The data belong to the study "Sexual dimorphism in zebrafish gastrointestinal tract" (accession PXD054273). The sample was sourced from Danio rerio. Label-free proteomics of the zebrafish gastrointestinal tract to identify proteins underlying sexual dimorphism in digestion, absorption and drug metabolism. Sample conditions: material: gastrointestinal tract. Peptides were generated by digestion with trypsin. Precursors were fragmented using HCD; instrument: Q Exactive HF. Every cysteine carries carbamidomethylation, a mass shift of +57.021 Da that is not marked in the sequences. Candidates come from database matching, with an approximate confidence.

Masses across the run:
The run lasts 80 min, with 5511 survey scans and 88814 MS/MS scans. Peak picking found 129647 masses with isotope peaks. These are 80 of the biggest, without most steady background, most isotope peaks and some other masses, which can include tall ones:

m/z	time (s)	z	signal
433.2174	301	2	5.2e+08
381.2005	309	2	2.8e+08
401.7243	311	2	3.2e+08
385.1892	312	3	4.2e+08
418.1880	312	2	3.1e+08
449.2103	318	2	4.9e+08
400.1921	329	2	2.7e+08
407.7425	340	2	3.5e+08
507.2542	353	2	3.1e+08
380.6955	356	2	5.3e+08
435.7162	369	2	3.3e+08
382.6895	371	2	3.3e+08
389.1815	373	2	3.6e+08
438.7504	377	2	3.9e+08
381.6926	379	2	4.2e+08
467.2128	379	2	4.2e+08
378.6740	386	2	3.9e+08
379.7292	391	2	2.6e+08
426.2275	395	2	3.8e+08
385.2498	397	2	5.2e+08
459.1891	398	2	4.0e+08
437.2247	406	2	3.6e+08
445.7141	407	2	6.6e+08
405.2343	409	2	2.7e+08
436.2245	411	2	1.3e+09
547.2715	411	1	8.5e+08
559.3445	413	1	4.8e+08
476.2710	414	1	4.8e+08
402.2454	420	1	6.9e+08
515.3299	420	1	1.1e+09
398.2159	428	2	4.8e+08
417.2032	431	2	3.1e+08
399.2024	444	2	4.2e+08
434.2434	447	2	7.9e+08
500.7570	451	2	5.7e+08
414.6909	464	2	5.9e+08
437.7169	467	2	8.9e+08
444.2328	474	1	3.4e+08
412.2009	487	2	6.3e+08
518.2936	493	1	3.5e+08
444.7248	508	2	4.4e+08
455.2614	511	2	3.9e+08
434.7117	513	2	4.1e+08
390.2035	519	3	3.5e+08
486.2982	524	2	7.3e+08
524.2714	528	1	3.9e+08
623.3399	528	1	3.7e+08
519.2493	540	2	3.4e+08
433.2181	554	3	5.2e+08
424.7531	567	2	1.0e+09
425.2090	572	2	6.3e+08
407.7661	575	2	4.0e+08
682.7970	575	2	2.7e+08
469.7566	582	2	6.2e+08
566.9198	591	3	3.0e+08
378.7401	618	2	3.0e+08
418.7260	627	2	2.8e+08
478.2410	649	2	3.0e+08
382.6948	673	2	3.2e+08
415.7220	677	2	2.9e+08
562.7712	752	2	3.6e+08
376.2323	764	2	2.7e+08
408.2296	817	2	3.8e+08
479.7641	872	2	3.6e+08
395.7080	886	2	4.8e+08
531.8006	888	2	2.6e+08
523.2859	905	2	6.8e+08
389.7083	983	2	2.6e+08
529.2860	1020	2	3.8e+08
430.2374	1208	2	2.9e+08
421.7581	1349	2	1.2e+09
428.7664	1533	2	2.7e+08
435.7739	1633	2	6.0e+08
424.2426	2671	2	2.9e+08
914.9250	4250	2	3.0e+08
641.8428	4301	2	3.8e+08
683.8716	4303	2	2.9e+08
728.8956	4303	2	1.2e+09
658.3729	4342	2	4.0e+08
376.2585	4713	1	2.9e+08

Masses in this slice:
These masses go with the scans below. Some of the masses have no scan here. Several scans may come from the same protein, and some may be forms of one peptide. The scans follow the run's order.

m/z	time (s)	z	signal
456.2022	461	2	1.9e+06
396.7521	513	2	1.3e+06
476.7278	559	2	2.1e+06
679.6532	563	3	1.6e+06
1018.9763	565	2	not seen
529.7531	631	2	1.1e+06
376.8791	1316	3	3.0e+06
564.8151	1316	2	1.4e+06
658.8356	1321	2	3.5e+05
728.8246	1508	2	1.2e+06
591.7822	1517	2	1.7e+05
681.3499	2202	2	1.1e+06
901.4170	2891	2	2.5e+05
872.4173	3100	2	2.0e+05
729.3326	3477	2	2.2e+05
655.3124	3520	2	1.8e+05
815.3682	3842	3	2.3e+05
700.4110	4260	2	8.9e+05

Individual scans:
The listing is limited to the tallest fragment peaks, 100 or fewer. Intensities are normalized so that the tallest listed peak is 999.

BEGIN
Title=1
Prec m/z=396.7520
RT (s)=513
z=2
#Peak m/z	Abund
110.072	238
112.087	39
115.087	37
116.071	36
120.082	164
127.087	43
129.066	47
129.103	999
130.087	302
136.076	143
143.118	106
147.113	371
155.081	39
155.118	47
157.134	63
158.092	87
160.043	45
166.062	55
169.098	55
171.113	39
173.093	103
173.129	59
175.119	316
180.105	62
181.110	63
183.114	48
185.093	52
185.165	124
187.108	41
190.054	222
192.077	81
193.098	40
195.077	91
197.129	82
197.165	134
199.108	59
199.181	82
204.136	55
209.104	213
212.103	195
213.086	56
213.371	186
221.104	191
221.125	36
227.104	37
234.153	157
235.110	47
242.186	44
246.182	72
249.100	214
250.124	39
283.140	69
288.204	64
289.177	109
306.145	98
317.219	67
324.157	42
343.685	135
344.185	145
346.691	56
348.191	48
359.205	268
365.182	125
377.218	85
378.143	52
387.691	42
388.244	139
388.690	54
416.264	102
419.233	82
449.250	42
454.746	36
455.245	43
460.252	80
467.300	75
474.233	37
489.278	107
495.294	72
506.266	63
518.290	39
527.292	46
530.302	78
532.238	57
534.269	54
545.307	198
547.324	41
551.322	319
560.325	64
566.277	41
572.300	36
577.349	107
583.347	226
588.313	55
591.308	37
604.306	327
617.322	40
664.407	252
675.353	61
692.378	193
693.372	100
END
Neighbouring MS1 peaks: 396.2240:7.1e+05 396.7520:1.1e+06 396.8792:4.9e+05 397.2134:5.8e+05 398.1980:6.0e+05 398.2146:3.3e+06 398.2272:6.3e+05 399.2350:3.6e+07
Sequences that fit: {"KIYAAVK": "70%"}
Protein: Transmembrane 9 superfamily member (tm9sf4, F1Q4U1), if the peptide is right
Fragment ions: 129.103 [y1-H2O], 130.087 [y1-NH3], 136.076 [Imm-Y], 147.113 [y1], 242.186 [b2], 246.182 [y2], 317.219 [y3], 388.244 [precursor-NH3++], 530.302 [b5-NH3], 547.324 [b5], 551.322 [y5], 664.407 [y6]

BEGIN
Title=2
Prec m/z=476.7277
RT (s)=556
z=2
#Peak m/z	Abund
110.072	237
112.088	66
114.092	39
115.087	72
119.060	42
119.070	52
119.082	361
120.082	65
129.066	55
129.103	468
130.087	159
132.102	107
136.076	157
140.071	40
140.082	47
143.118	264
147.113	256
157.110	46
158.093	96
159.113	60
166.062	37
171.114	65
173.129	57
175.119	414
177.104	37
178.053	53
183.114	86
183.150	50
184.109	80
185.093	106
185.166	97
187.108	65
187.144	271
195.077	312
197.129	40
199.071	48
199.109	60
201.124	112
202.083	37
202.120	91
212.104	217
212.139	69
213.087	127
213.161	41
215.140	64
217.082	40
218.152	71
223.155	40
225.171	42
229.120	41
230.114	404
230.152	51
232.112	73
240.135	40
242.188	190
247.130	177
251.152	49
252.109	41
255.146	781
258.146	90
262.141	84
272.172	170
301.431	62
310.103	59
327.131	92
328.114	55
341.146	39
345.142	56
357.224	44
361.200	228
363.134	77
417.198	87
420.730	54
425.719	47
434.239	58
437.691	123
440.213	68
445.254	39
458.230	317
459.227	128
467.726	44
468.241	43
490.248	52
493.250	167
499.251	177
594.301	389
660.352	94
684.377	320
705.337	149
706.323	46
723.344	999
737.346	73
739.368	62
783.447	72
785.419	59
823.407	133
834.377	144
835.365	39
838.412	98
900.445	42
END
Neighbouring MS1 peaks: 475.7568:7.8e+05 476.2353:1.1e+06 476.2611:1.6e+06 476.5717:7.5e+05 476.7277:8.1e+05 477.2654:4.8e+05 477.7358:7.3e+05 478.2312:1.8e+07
Sequences that fit: {"TQETGNFR": "98%"}
Protein: N-acetylglucosamine-1-phosphodiester alpha-N-acetylglucosaminidase (nagpa, F1QSF9)
Fragment ions: 112.088 [Imm-R-NH3], 120.082 [Imm-F], 157.110 [y1-H2O], 158.093 [y1-NH3], 175.119 [y1], 202.120 [a2], 212.104 [b2-H2O], 213.087 [b2-NH3], 230.114 [b2], 247.130 [y4++], 341.146 [b3-H2O], 417.198 [y7-H2O++], 467.726 [precursor-H2O++], 493.250 [y4], 594.301 [y5], 705.337 [y6-H2O], 706.323 [y6-NH3], 723.344 [y6], 834.377 [y7-NH3]

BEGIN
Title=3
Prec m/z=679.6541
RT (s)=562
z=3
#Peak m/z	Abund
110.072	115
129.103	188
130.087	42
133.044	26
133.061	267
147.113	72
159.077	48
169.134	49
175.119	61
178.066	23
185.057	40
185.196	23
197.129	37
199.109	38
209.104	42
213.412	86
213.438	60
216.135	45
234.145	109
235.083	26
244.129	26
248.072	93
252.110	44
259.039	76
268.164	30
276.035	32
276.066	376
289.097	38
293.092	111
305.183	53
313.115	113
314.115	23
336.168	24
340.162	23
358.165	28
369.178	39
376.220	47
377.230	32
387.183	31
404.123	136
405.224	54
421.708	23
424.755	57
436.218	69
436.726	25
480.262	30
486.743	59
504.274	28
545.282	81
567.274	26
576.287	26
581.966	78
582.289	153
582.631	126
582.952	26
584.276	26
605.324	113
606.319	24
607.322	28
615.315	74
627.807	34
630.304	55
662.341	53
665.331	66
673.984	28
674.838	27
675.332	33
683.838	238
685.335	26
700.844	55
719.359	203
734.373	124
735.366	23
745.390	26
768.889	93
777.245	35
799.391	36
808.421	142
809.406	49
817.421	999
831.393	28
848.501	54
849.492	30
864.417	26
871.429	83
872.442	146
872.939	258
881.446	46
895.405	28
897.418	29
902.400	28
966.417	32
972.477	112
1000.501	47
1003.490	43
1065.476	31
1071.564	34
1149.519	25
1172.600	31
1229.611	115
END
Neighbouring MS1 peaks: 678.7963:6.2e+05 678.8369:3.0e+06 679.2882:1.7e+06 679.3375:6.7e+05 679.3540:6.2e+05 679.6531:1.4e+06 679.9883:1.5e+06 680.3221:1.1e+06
Sequences that fit: {"DCQPVAHGTVTHETQAASK": "99%"}
Protein: N-acetylglucosamine-1-phosphodiester alpha-N-acetylglucosaminidase (nagpa, F1QSF9)
Fragment ions: 110.072 [Imm-H], 129.103 [y1-H2O], 130.087 [y1-NH3], 133.044 [Imm-C(cam)], 147.113 [y1], 159.077 [internal-GT], 169.134 [internal-PV-CO], 197.129 [internal-PV], 209.104 [internal-AH], 216.135 [y2-H2O], 234.145 [y2], 244.129 [y5-NH3++], 248.072 [a2], 268.164 [internal-PVA], 276.066 [b2], 289.097 [internal-CQ], 305.183 [y3], 376.220 [y4], 404.123 [b3], 405.224 [internal-PVAH], 436.218 [y8++], 486.743 [y9++], 504.274 [y5], 545.282 [y16+++], 605.324 [y6], 615.315 [y12++], 673.984 [precursor-NH3+++], 674.838 [y13-H2O++], 675.332 [y13-NH3++], 683.838 [y13++], 719.359 [y14++], 734.373 [y7], 768.889 [y15++], 808.421 [y16-H2O++], 817.421 [y16++], 871.429 [y8], 872.442 [y17-H2O++], 872.939 [y17-NH3++], 881.446 [y17++], 902.400 [b17++], 966.417 [b9], 972.477 [y9], 1065.476 [b10], 1071.564 [y10], 1149.519 [b11-NH3], 1172.600 [y11], 1229.611 [y12]

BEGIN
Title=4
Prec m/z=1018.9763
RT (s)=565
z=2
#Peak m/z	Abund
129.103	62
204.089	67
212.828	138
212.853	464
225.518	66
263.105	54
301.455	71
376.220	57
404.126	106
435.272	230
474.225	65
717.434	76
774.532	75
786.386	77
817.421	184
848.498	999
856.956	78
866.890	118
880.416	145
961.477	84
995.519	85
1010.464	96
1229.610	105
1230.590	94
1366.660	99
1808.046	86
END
Same neutral mass as scan 3, at another charge and at about the same time. Recurring here: that scan's b3, y4, y12 and y16++.
Sequences that fit: {"DCQPVAHGTVTHETQAASK": "90%"}
Protein: N-acetylglucosamine-1-phosphodiester alpha-N-acetylglucosaminidase (nagpa, F1QSF9)
Fragment ions: 129.103 [y1-H2O], 376.220 [y4], 404.126 [b3], 817.421 [y16++], 866.890 [b16++], 961.477 [y18++], 1010.464 [precursor-NH3++], 1229.610 [y12], 1366.660 [y13]

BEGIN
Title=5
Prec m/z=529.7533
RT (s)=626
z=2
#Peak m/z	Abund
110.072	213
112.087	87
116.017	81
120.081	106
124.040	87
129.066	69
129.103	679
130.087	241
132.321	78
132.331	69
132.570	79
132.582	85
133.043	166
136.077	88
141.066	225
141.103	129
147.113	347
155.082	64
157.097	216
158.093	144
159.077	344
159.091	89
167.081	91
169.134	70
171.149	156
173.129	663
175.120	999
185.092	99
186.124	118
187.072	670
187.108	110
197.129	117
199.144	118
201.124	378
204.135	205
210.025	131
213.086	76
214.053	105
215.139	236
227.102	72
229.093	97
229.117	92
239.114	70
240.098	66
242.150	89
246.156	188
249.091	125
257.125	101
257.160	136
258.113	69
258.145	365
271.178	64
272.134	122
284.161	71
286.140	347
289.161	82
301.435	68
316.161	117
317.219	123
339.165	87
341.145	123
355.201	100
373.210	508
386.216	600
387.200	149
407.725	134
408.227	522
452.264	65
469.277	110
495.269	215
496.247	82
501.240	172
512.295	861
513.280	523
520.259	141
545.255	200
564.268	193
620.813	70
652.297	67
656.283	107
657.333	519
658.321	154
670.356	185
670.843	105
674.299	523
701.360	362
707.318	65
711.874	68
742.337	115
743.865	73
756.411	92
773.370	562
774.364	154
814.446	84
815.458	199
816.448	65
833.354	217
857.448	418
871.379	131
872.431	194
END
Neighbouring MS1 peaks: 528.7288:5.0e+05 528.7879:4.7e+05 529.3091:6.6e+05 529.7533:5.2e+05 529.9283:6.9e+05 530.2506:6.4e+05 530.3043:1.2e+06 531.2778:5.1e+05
Sequences that fit: {"GEVVEGDPEK": "99%"}
Protein: Mitochondrial import inner membrane translocase subunit TIM44 (timm44, Q5BLH8)
Fragment ions: 129.103 [y1-H2O], 130.087 [y1-NH3], 147.113 [y1], 159.077 [a2], 187.072 [b2], 258.145 [a3], 286.140 [b3], 355.201 [y3-H2O], 373.210 [y3], 496.247 [b5-H2O], 501.240 [y9++], 545.255 [y5], 656.283 [y6-H2O], 674.299 [y6], 773.370 [y7], 872.431 [y8]

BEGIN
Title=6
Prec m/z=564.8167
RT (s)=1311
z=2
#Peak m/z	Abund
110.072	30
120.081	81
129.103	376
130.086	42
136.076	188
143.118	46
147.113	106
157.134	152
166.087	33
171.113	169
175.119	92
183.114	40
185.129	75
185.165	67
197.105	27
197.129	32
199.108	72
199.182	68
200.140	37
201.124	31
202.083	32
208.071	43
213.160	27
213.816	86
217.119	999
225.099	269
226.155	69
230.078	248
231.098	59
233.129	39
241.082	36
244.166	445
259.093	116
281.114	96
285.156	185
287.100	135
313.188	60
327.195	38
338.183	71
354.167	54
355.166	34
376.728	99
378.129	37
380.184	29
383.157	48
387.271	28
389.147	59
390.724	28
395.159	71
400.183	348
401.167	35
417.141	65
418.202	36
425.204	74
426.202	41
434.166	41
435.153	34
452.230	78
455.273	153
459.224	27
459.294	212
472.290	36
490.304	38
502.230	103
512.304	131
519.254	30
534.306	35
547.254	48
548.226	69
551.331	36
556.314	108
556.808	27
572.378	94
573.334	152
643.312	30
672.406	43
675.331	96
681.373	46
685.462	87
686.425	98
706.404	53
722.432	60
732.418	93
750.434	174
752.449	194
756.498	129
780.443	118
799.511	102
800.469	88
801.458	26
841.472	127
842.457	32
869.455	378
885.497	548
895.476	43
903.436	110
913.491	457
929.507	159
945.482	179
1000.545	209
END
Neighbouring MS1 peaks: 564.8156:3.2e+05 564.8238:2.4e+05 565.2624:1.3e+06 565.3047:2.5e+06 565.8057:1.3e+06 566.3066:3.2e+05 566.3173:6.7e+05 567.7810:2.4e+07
Sequences that fit: {"KAENLGEVLR": "85%"}
Protein: Transmembrane 9 superfamily member (tm9sf4, F1Q4U1)
Fragment ions: 175.119 [y1], 183.114 [b2-NH3], 200.140 [b2], 387.271 [y3], 426.202 [b4-NH3], 556.314 [b5], 573.334 [y5], 686.425 [y6], 800.469 [y7], 929.507 [y8], 1000.545 [y9]

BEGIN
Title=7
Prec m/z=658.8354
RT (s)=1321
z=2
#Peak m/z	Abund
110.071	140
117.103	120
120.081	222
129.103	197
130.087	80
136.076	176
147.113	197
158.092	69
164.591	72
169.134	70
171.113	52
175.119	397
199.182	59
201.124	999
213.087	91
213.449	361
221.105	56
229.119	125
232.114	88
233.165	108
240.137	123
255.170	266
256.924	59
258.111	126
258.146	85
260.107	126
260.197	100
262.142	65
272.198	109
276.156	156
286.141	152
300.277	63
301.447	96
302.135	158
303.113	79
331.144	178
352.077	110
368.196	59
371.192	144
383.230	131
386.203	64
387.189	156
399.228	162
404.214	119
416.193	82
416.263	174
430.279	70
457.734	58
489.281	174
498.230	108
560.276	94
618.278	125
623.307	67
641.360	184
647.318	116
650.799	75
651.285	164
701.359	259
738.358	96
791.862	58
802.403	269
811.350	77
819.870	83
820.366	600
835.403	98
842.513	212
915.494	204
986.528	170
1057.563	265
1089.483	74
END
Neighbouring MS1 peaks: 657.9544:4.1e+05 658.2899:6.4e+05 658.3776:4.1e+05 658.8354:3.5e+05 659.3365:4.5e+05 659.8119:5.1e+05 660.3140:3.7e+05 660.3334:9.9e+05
Sequences that fit: {"VCAALTPDSQVR": "99%"}
Protein: Uncharacterized protein cusr (si:dkey-16m19.1, A0A8M1PV78)
Fragment ions: 158.092 [y1-NH3], 175.119 [y1], 232.114 [a2], 260.107 [b2], 303.113 [internal-CAA], 331.144 [b3], 383.230 [internal-ALTP], 489.281 [y4], 701.359 [y6], 802.403 [y7], 915.494 [y8], 986.528 [y9], 1057.563 [y10]

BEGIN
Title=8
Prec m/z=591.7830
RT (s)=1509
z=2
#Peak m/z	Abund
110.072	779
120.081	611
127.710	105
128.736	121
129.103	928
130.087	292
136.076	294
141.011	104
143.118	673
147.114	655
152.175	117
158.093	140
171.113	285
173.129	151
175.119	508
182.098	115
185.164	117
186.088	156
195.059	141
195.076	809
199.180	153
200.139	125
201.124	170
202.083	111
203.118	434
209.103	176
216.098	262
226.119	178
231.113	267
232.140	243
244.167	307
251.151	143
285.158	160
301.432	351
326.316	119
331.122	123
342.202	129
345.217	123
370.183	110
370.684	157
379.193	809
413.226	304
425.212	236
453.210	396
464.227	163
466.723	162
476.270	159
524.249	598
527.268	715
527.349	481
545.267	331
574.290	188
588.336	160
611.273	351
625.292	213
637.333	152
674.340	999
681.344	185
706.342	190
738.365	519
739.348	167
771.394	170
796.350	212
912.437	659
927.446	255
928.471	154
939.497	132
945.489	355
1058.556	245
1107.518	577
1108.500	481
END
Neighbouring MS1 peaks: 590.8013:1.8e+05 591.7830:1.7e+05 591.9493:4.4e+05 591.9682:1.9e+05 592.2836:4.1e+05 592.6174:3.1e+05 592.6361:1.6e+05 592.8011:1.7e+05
Sequences that fit: not identified

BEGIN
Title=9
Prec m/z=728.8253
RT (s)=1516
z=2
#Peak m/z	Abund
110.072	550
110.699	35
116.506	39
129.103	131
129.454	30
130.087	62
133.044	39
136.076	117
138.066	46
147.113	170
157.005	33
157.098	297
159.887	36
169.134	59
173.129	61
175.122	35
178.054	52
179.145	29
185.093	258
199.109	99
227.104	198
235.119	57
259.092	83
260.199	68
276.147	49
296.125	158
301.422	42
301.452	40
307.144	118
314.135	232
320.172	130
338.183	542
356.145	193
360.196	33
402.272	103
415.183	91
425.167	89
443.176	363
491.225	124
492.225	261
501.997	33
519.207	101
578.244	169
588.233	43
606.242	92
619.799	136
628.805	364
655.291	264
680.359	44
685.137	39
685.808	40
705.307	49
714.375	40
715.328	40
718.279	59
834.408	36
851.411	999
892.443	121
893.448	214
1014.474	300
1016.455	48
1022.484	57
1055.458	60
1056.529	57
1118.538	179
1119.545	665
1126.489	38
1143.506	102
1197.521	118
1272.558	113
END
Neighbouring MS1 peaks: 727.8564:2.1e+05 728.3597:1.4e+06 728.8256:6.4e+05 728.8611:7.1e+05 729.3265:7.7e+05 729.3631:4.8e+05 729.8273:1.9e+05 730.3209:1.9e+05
Sequences that fit: {"SPEEYPVYGQCK": "99%"}
Protein: Fetuin B (fetub, E7FE90)
Fragment ions: 129.103 [y1-H2O], 130.087 [y1-NH3], 133.044 [Imm-C(cam)], 136.076 [Imm-Y], 147.113 [y1], 157.098 [a2], 185.093 [b2], 199.109 [internal-PE-CO], 227.104 [internal-PE], 259.092 [internal-EE], 296.125 [b3-H2O], 307.144 [y2], 314.135 [b3], 356.145 [internal-PEE], 415.183 [a4], 425.167 [b4-H2O], 443.176 [b4], 492.225 [y4], 519.207 [internal-PEEY], 578.244 [a5], 588.233 [b5-H2O], 606.242 [b5], 655.291 [y5], 705.307 [internal-PVYGQC], 715.328 [internal-PEEYPV], 851.411 [y7], 1014.474 [y8], 1126.489 [y9-NH3], 1143.506 [y9], 1272.558 [y10]
Likely also present: TVHPEPDYDAALK, charge 2, m/z 728.36; its peaks: 260.199 [y2], 338.183 [b3], 402.272 [y4], 680.359 [y6], 892.443 [y8], 1118.538 [y10]

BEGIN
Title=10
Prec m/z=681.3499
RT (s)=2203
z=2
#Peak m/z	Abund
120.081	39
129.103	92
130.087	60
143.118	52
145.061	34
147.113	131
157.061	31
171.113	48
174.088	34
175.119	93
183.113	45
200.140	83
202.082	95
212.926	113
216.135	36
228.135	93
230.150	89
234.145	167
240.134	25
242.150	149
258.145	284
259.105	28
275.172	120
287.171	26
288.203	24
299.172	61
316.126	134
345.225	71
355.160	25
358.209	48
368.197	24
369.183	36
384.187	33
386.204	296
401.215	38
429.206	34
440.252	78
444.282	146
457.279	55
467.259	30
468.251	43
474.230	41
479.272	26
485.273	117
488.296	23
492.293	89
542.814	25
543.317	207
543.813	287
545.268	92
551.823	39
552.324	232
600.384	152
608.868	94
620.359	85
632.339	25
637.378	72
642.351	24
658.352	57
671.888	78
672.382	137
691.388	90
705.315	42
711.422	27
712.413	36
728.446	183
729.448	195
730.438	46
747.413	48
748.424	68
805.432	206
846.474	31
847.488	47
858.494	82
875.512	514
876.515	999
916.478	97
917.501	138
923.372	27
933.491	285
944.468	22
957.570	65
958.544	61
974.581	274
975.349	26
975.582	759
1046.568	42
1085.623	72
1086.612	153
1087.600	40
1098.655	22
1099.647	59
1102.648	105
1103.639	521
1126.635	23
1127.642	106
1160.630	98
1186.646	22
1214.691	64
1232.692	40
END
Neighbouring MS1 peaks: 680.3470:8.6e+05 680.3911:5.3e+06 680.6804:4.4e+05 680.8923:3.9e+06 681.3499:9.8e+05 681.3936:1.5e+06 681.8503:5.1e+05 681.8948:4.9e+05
Sequences that fit: {"NSGGIQNAQFGIR": "90%"}
Protein: N-acetylglucosamine-1-phosphodiester alpha-N-acetylglucosaminidase (nagpa, F1QSF9)
Fragment ions: 120.081 [Imm-F], 174.088 [a2], 175.119 [y1], 202.082 [b2], 259.105 [b3], 288.203 [y2], 316.126 [b4], 345.225 [y3], 401.215 [a5], 429.206 [b5], 492.293 [y4], 620.359 [y5], 691.388 [y6], 805.432 [y7], 933.491 [y8], 1046.568 [y9]
Likely also present: SGIQVFQRPLSK, charge 2, m/z 680.39; its peaks: 145.061 [b2], 147.113 [y1], 234.145 [y2], 258.145 [b3], 386.204 [b4], 444.282 [y4], 485.273 [b5], 600.384 [y5], 632.339 [b6], 728.446 [y6], 875.512 [y7], 974.581 [y8], 1126.635 [b10]

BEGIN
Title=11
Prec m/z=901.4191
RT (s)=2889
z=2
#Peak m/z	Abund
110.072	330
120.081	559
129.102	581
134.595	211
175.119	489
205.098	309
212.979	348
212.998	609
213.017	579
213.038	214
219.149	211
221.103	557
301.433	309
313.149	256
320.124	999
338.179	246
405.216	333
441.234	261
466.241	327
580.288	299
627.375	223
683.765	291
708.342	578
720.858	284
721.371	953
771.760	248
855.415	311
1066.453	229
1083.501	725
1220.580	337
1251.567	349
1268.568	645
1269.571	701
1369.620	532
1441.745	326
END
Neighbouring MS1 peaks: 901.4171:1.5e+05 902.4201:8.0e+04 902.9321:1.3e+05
Sequences that fit: {"FGDLTGQNNFQNQYR": "99%"}
Protein: Uncharacterized protein cusr (si:dkey-16m19.1, A0A8M1PV78)
Fragment ions: 120.081 [Imm-F], 175.119 [y1], 205.098 [b2], 320.124 [b3], 338.179 [y2], 466.241 [y3], 580.288 [y4], 708.342 [y5], 855.415 [y6], 1066.453 [y8-NH3], 1083.501 [y8], 1251.567 [y10-NH3], 1268.568 [y10], 1269.571 [y10 iso1], 1369.620 [y11]

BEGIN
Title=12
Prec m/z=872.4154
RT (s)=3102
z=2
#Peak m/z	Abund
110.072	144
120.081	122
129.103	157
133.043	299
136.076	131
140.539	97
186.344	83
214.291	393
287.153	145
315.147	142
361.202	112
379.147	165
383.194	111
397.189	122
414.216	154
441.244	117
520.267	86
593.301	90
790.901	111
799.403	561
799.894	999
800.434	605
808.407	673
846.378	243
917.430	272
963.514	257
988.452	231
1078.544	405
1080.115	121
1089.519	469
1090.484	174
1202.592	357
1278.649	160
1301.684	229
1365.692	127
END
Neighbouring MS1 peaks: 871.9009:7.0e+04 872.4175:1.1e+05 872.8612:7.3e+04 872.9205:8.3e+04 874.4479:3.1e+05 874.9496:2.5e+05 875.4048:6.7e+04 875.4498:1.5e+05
Sequences that fit: {"FACSSIDYPGEVTVAK": "90%"}
Protein: Uncharacterized protein cusr (si:dkey-16m19.1, A0A8M1PV78)
Fragment ions: 120.081 [Imm-F], 129.103 [y1-H2O], 133.043 [Imm-C(cam)], 136.076 [Imm-Y], 379.147 [b3], 963.514 [y9], 1078.544 [y10], 1278.649 [y12], 1365.692 [y13]

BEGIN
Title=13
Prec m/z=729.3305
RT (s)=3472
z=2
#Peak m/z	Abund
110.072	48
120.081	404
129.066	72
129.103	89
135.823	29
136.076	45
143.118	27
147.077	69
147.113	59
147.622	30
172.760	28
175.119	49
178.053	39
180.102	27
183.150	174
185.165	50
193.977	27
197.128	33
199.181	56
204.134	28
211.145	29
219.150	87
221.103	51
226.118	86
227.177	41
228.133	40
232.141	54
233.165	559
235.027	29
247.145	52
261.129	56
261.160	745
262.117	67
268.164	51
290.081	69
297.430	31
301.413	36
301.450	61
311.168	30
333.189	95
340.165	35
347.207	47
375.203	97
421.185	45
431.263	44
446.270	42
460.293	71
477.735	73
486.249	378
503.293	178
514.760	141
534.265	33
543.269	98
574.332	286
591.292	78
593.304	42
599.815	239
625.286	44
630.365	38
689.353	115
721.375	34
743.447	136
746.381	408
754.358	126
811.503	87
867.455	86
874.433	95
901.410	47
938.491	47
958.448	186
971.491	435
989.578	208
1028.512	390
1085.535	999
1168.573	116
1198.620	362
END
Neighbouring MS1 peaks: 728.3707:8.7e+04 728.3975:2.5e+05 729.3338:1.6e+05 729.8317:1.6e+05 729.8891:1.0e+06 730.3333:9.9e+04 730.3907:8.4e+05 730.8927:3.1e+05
Sequences that fit: {"ECPIGFYGLNCK": "90%"}
Protein: N-acetylglucosamine-1-phosphodiester alpha-N-acetylglucosaminidase (nagpa, F1QSF9)
Fragment ions: 120.081 [Imm-F], 129.103 [y1-H2O], 136.076 [Imm-Y], 147.113 [y1], 290.081 [b2], 421.185 [y3], 534.265 [y4], 591.292 [y5], 754.358 [y6], 901.410 [y7], 958.448 [y8], 1168.573 [y10]

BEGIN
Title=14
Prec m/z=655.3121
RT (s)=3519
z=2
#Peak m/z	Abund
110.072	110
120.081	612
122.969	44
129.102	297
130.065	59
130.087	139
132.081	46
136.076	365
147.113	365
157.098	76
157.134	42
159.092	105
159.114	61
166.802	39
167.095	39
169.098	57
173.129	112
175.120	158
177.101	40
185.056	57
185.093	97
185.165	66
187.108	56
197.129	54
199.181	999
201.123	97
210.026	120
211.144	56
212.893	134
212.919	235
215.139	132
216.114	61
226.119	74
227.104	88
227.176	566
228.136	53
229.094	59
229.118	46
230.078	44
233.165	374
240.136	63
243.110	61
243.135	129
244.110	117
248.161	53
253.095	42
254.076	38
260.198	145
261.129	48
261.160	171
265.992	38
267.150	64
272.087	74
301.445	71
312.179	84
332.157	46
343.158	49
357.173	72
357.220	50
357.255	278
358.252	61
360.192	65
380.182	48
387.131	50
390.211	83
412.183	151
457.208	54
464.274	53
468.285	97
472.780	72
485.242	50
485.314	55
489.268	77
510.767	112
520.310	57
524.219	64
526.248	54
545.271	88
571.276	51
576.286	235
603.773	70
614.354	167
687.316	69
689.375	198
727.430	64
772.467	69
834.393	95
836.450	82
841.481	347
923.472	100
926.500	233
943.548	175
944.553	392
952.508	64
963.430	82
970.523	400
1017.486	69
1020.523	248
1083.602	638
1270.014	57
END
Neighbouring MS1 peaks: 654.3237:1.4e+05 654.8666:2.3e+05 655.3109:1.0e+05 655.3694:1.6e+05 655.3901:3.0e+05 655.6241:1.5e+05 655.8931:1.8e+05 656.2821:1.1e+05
Sequences that fit: {"DSSPSFIWQSR": "99%"}
Protein: Guanylate cyclase (gucy2cb, U3JAG6)
Fragment ions: 120.081 [Imm-F], 159.092 [Imm-W], 175.120 [y1], 185.056 [b2-H2O], 272.087 [b3-H2O], 390.211 [y3], 510.767 [y8++], 545.271 [y9-H2O++], 576.286 [y4], 689.375 [y5], 836.450 [y6], 923.472 [y7], 1020.523 [y8]

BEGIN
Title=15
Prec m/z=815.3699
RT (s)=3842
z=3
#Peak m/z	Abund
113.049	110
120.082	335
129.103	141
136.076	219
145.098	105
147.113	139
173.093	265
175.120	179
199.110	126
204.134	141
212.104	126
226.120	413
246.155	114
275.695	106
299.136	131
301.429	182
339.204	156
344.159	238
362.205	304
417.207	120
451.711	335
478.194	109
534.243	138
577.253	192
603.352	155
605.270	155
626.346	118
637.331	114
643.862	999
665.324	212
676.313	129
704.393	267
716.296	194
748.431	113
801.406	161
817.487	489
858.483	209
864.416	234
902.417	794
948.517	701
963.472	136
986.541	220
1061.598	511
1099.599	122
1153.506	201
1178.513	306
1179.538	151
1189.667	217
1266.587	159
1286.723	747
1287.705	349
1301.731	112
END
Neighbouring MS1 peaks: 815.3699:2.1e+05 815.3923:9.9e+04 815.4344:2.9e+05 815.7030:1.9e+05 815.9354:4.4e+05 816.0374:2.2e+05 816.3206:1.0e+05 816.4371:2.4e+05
Sequences that fit: {"EEHLNIQCEIFEPEAAEEEK": "90%"}
Protein: Fetuin B (fetub, E7FE90)
Fragment ions: 120.082 [Imm-F], 129.103 [y1-H2O], 147.113 [y1], 451.711 [y8++], 534.243 [y4], 577.253 [b9++], 605.270 [y5], 676.313 [y6], 864.416 [b7], 902.417 [y8], 1153.506 [b9], 1178.513 [y10], 1266.587 [b10]

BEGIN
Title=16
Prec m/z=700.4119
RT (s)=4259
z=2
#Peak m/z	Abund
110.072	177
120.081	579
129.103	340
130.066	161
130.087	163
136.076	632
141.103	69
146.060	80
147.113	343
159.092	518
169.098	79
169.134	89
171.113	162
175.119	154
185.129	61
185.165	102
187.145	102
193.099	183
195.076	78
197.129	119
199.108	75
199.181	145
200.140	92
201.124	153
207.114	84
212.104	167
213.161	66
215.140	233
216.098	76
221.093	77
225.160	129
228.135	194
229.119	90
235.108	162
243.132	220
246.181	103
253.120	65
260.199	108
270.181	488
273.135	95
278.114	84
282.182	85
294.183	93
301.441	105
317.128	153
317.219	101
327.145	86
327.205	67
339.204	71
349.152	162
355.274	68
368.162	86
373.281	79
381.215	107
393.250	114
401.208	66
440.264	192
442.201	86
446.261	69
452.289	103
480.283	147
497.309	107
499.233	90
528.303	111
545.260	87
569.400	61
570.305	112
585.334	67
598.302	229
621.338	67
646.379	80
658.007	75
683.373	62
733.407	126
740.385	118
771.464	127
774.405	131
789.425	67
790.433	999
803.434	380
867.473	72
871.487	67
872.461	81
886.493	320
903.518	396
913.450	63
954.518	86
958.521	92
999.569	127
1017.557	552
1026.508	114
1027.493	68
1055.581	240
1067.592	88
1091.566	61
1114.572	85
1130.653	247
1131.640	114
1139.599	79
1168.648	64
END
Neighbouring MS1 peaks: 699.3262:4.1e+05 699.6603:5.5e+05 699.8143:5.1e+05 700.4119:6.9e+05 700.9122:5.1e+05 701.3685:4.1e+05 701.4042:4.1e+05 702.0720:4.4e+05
Sequences that fit: {"LGVLNLGSSLEAVK": "99%"}
Protein: Uncharacterized protein cusr (si:dkey-16m19.1, A0A8M1PV78)
Fragment ions: 129.103 [y1-H2O], 130.087 [y1-NH3], 147.113 [y1], 171.113 [b2], 246.181 [y2], 270.181 [b3], 317.219 [y3], 327.205 [internal-VLN], 446.261 [y4], 480.283 [b5-NH3], 497.309 [b5], 646.379 [y6], 733.407 [y7], 790.433 [y8], 886.493 [y9-NH3], 903.518 [y9], 1017.557 [y10], 1130.653 [y11]

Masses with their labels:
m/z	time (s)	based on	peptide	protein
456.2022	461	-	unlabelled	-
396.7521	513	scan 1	KIYAAVK (uncertain)	tm9sf4, if the peptide is right
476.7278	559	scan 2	TQETGNFR	nagpa
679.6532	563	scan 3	DCQPVAHGTVTHETQAASK	nagpa
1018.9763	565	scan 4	DCQPVAHGTVTHETQAASK	nagpa
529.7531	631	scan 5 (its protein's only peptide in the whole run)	GEVVEGDPEK	timm44 (rests on one peptide)
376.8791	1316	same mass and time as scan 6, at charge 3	KAENLGEVLR	tm9sf4
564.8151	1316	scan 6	KAENLGEVLR	tm9sf4
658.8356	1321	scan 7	VCAALTPDSQVR	si:dkey-16m19.1
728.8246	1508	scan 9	SPEEYPVYGQCK	fetub
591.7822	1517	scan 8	unlabelled	-
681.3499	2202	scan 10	NSGGIQNAQFGIR	nagpa
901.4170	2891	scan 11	FGDLTGQNNFQNQYR	si:dkey-16m19.1
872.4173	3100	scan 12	FACSSIDYPGEVTVAK	si:dkey-16m19.1
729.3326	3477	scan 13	ECPIGFYGLNCK	nagpa
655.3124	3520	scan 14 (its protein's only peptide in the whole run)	DSSPSFIWQSR	gucy2cb (rests on one peptide)
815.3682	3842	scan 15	EEHLNIQCEIFEPEAAEEEK	fetub
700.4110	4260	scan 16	LGVLNLGSSLEAVK	si:dkey-16m19.1

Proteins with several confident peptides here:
- Scans 2, 3, 4, 10 and 13: 4 peptides of N-acetylglucosamine-1-phosphodiester alpha-N-acetylglucosaminidase (nagpa, F1QSF9). These scans cover residues 74-92, 189-201, 252-259 and 461-472 of its 605 residues.
- Scans 7, 11, 12 and 16: 4 peptides of Uncharacterized protein cusr (si:dkey-16m19.1, A0A8M1PV78). These scans cover residues 131-142, 211-224, 399-414 and 670-684 of its 978 residues.
- Scans 9 and 15: 2 peptides of Fetuin B (fetub, E7FE90). These scans cover residues 102-113 and 246-265 of its 499 residues.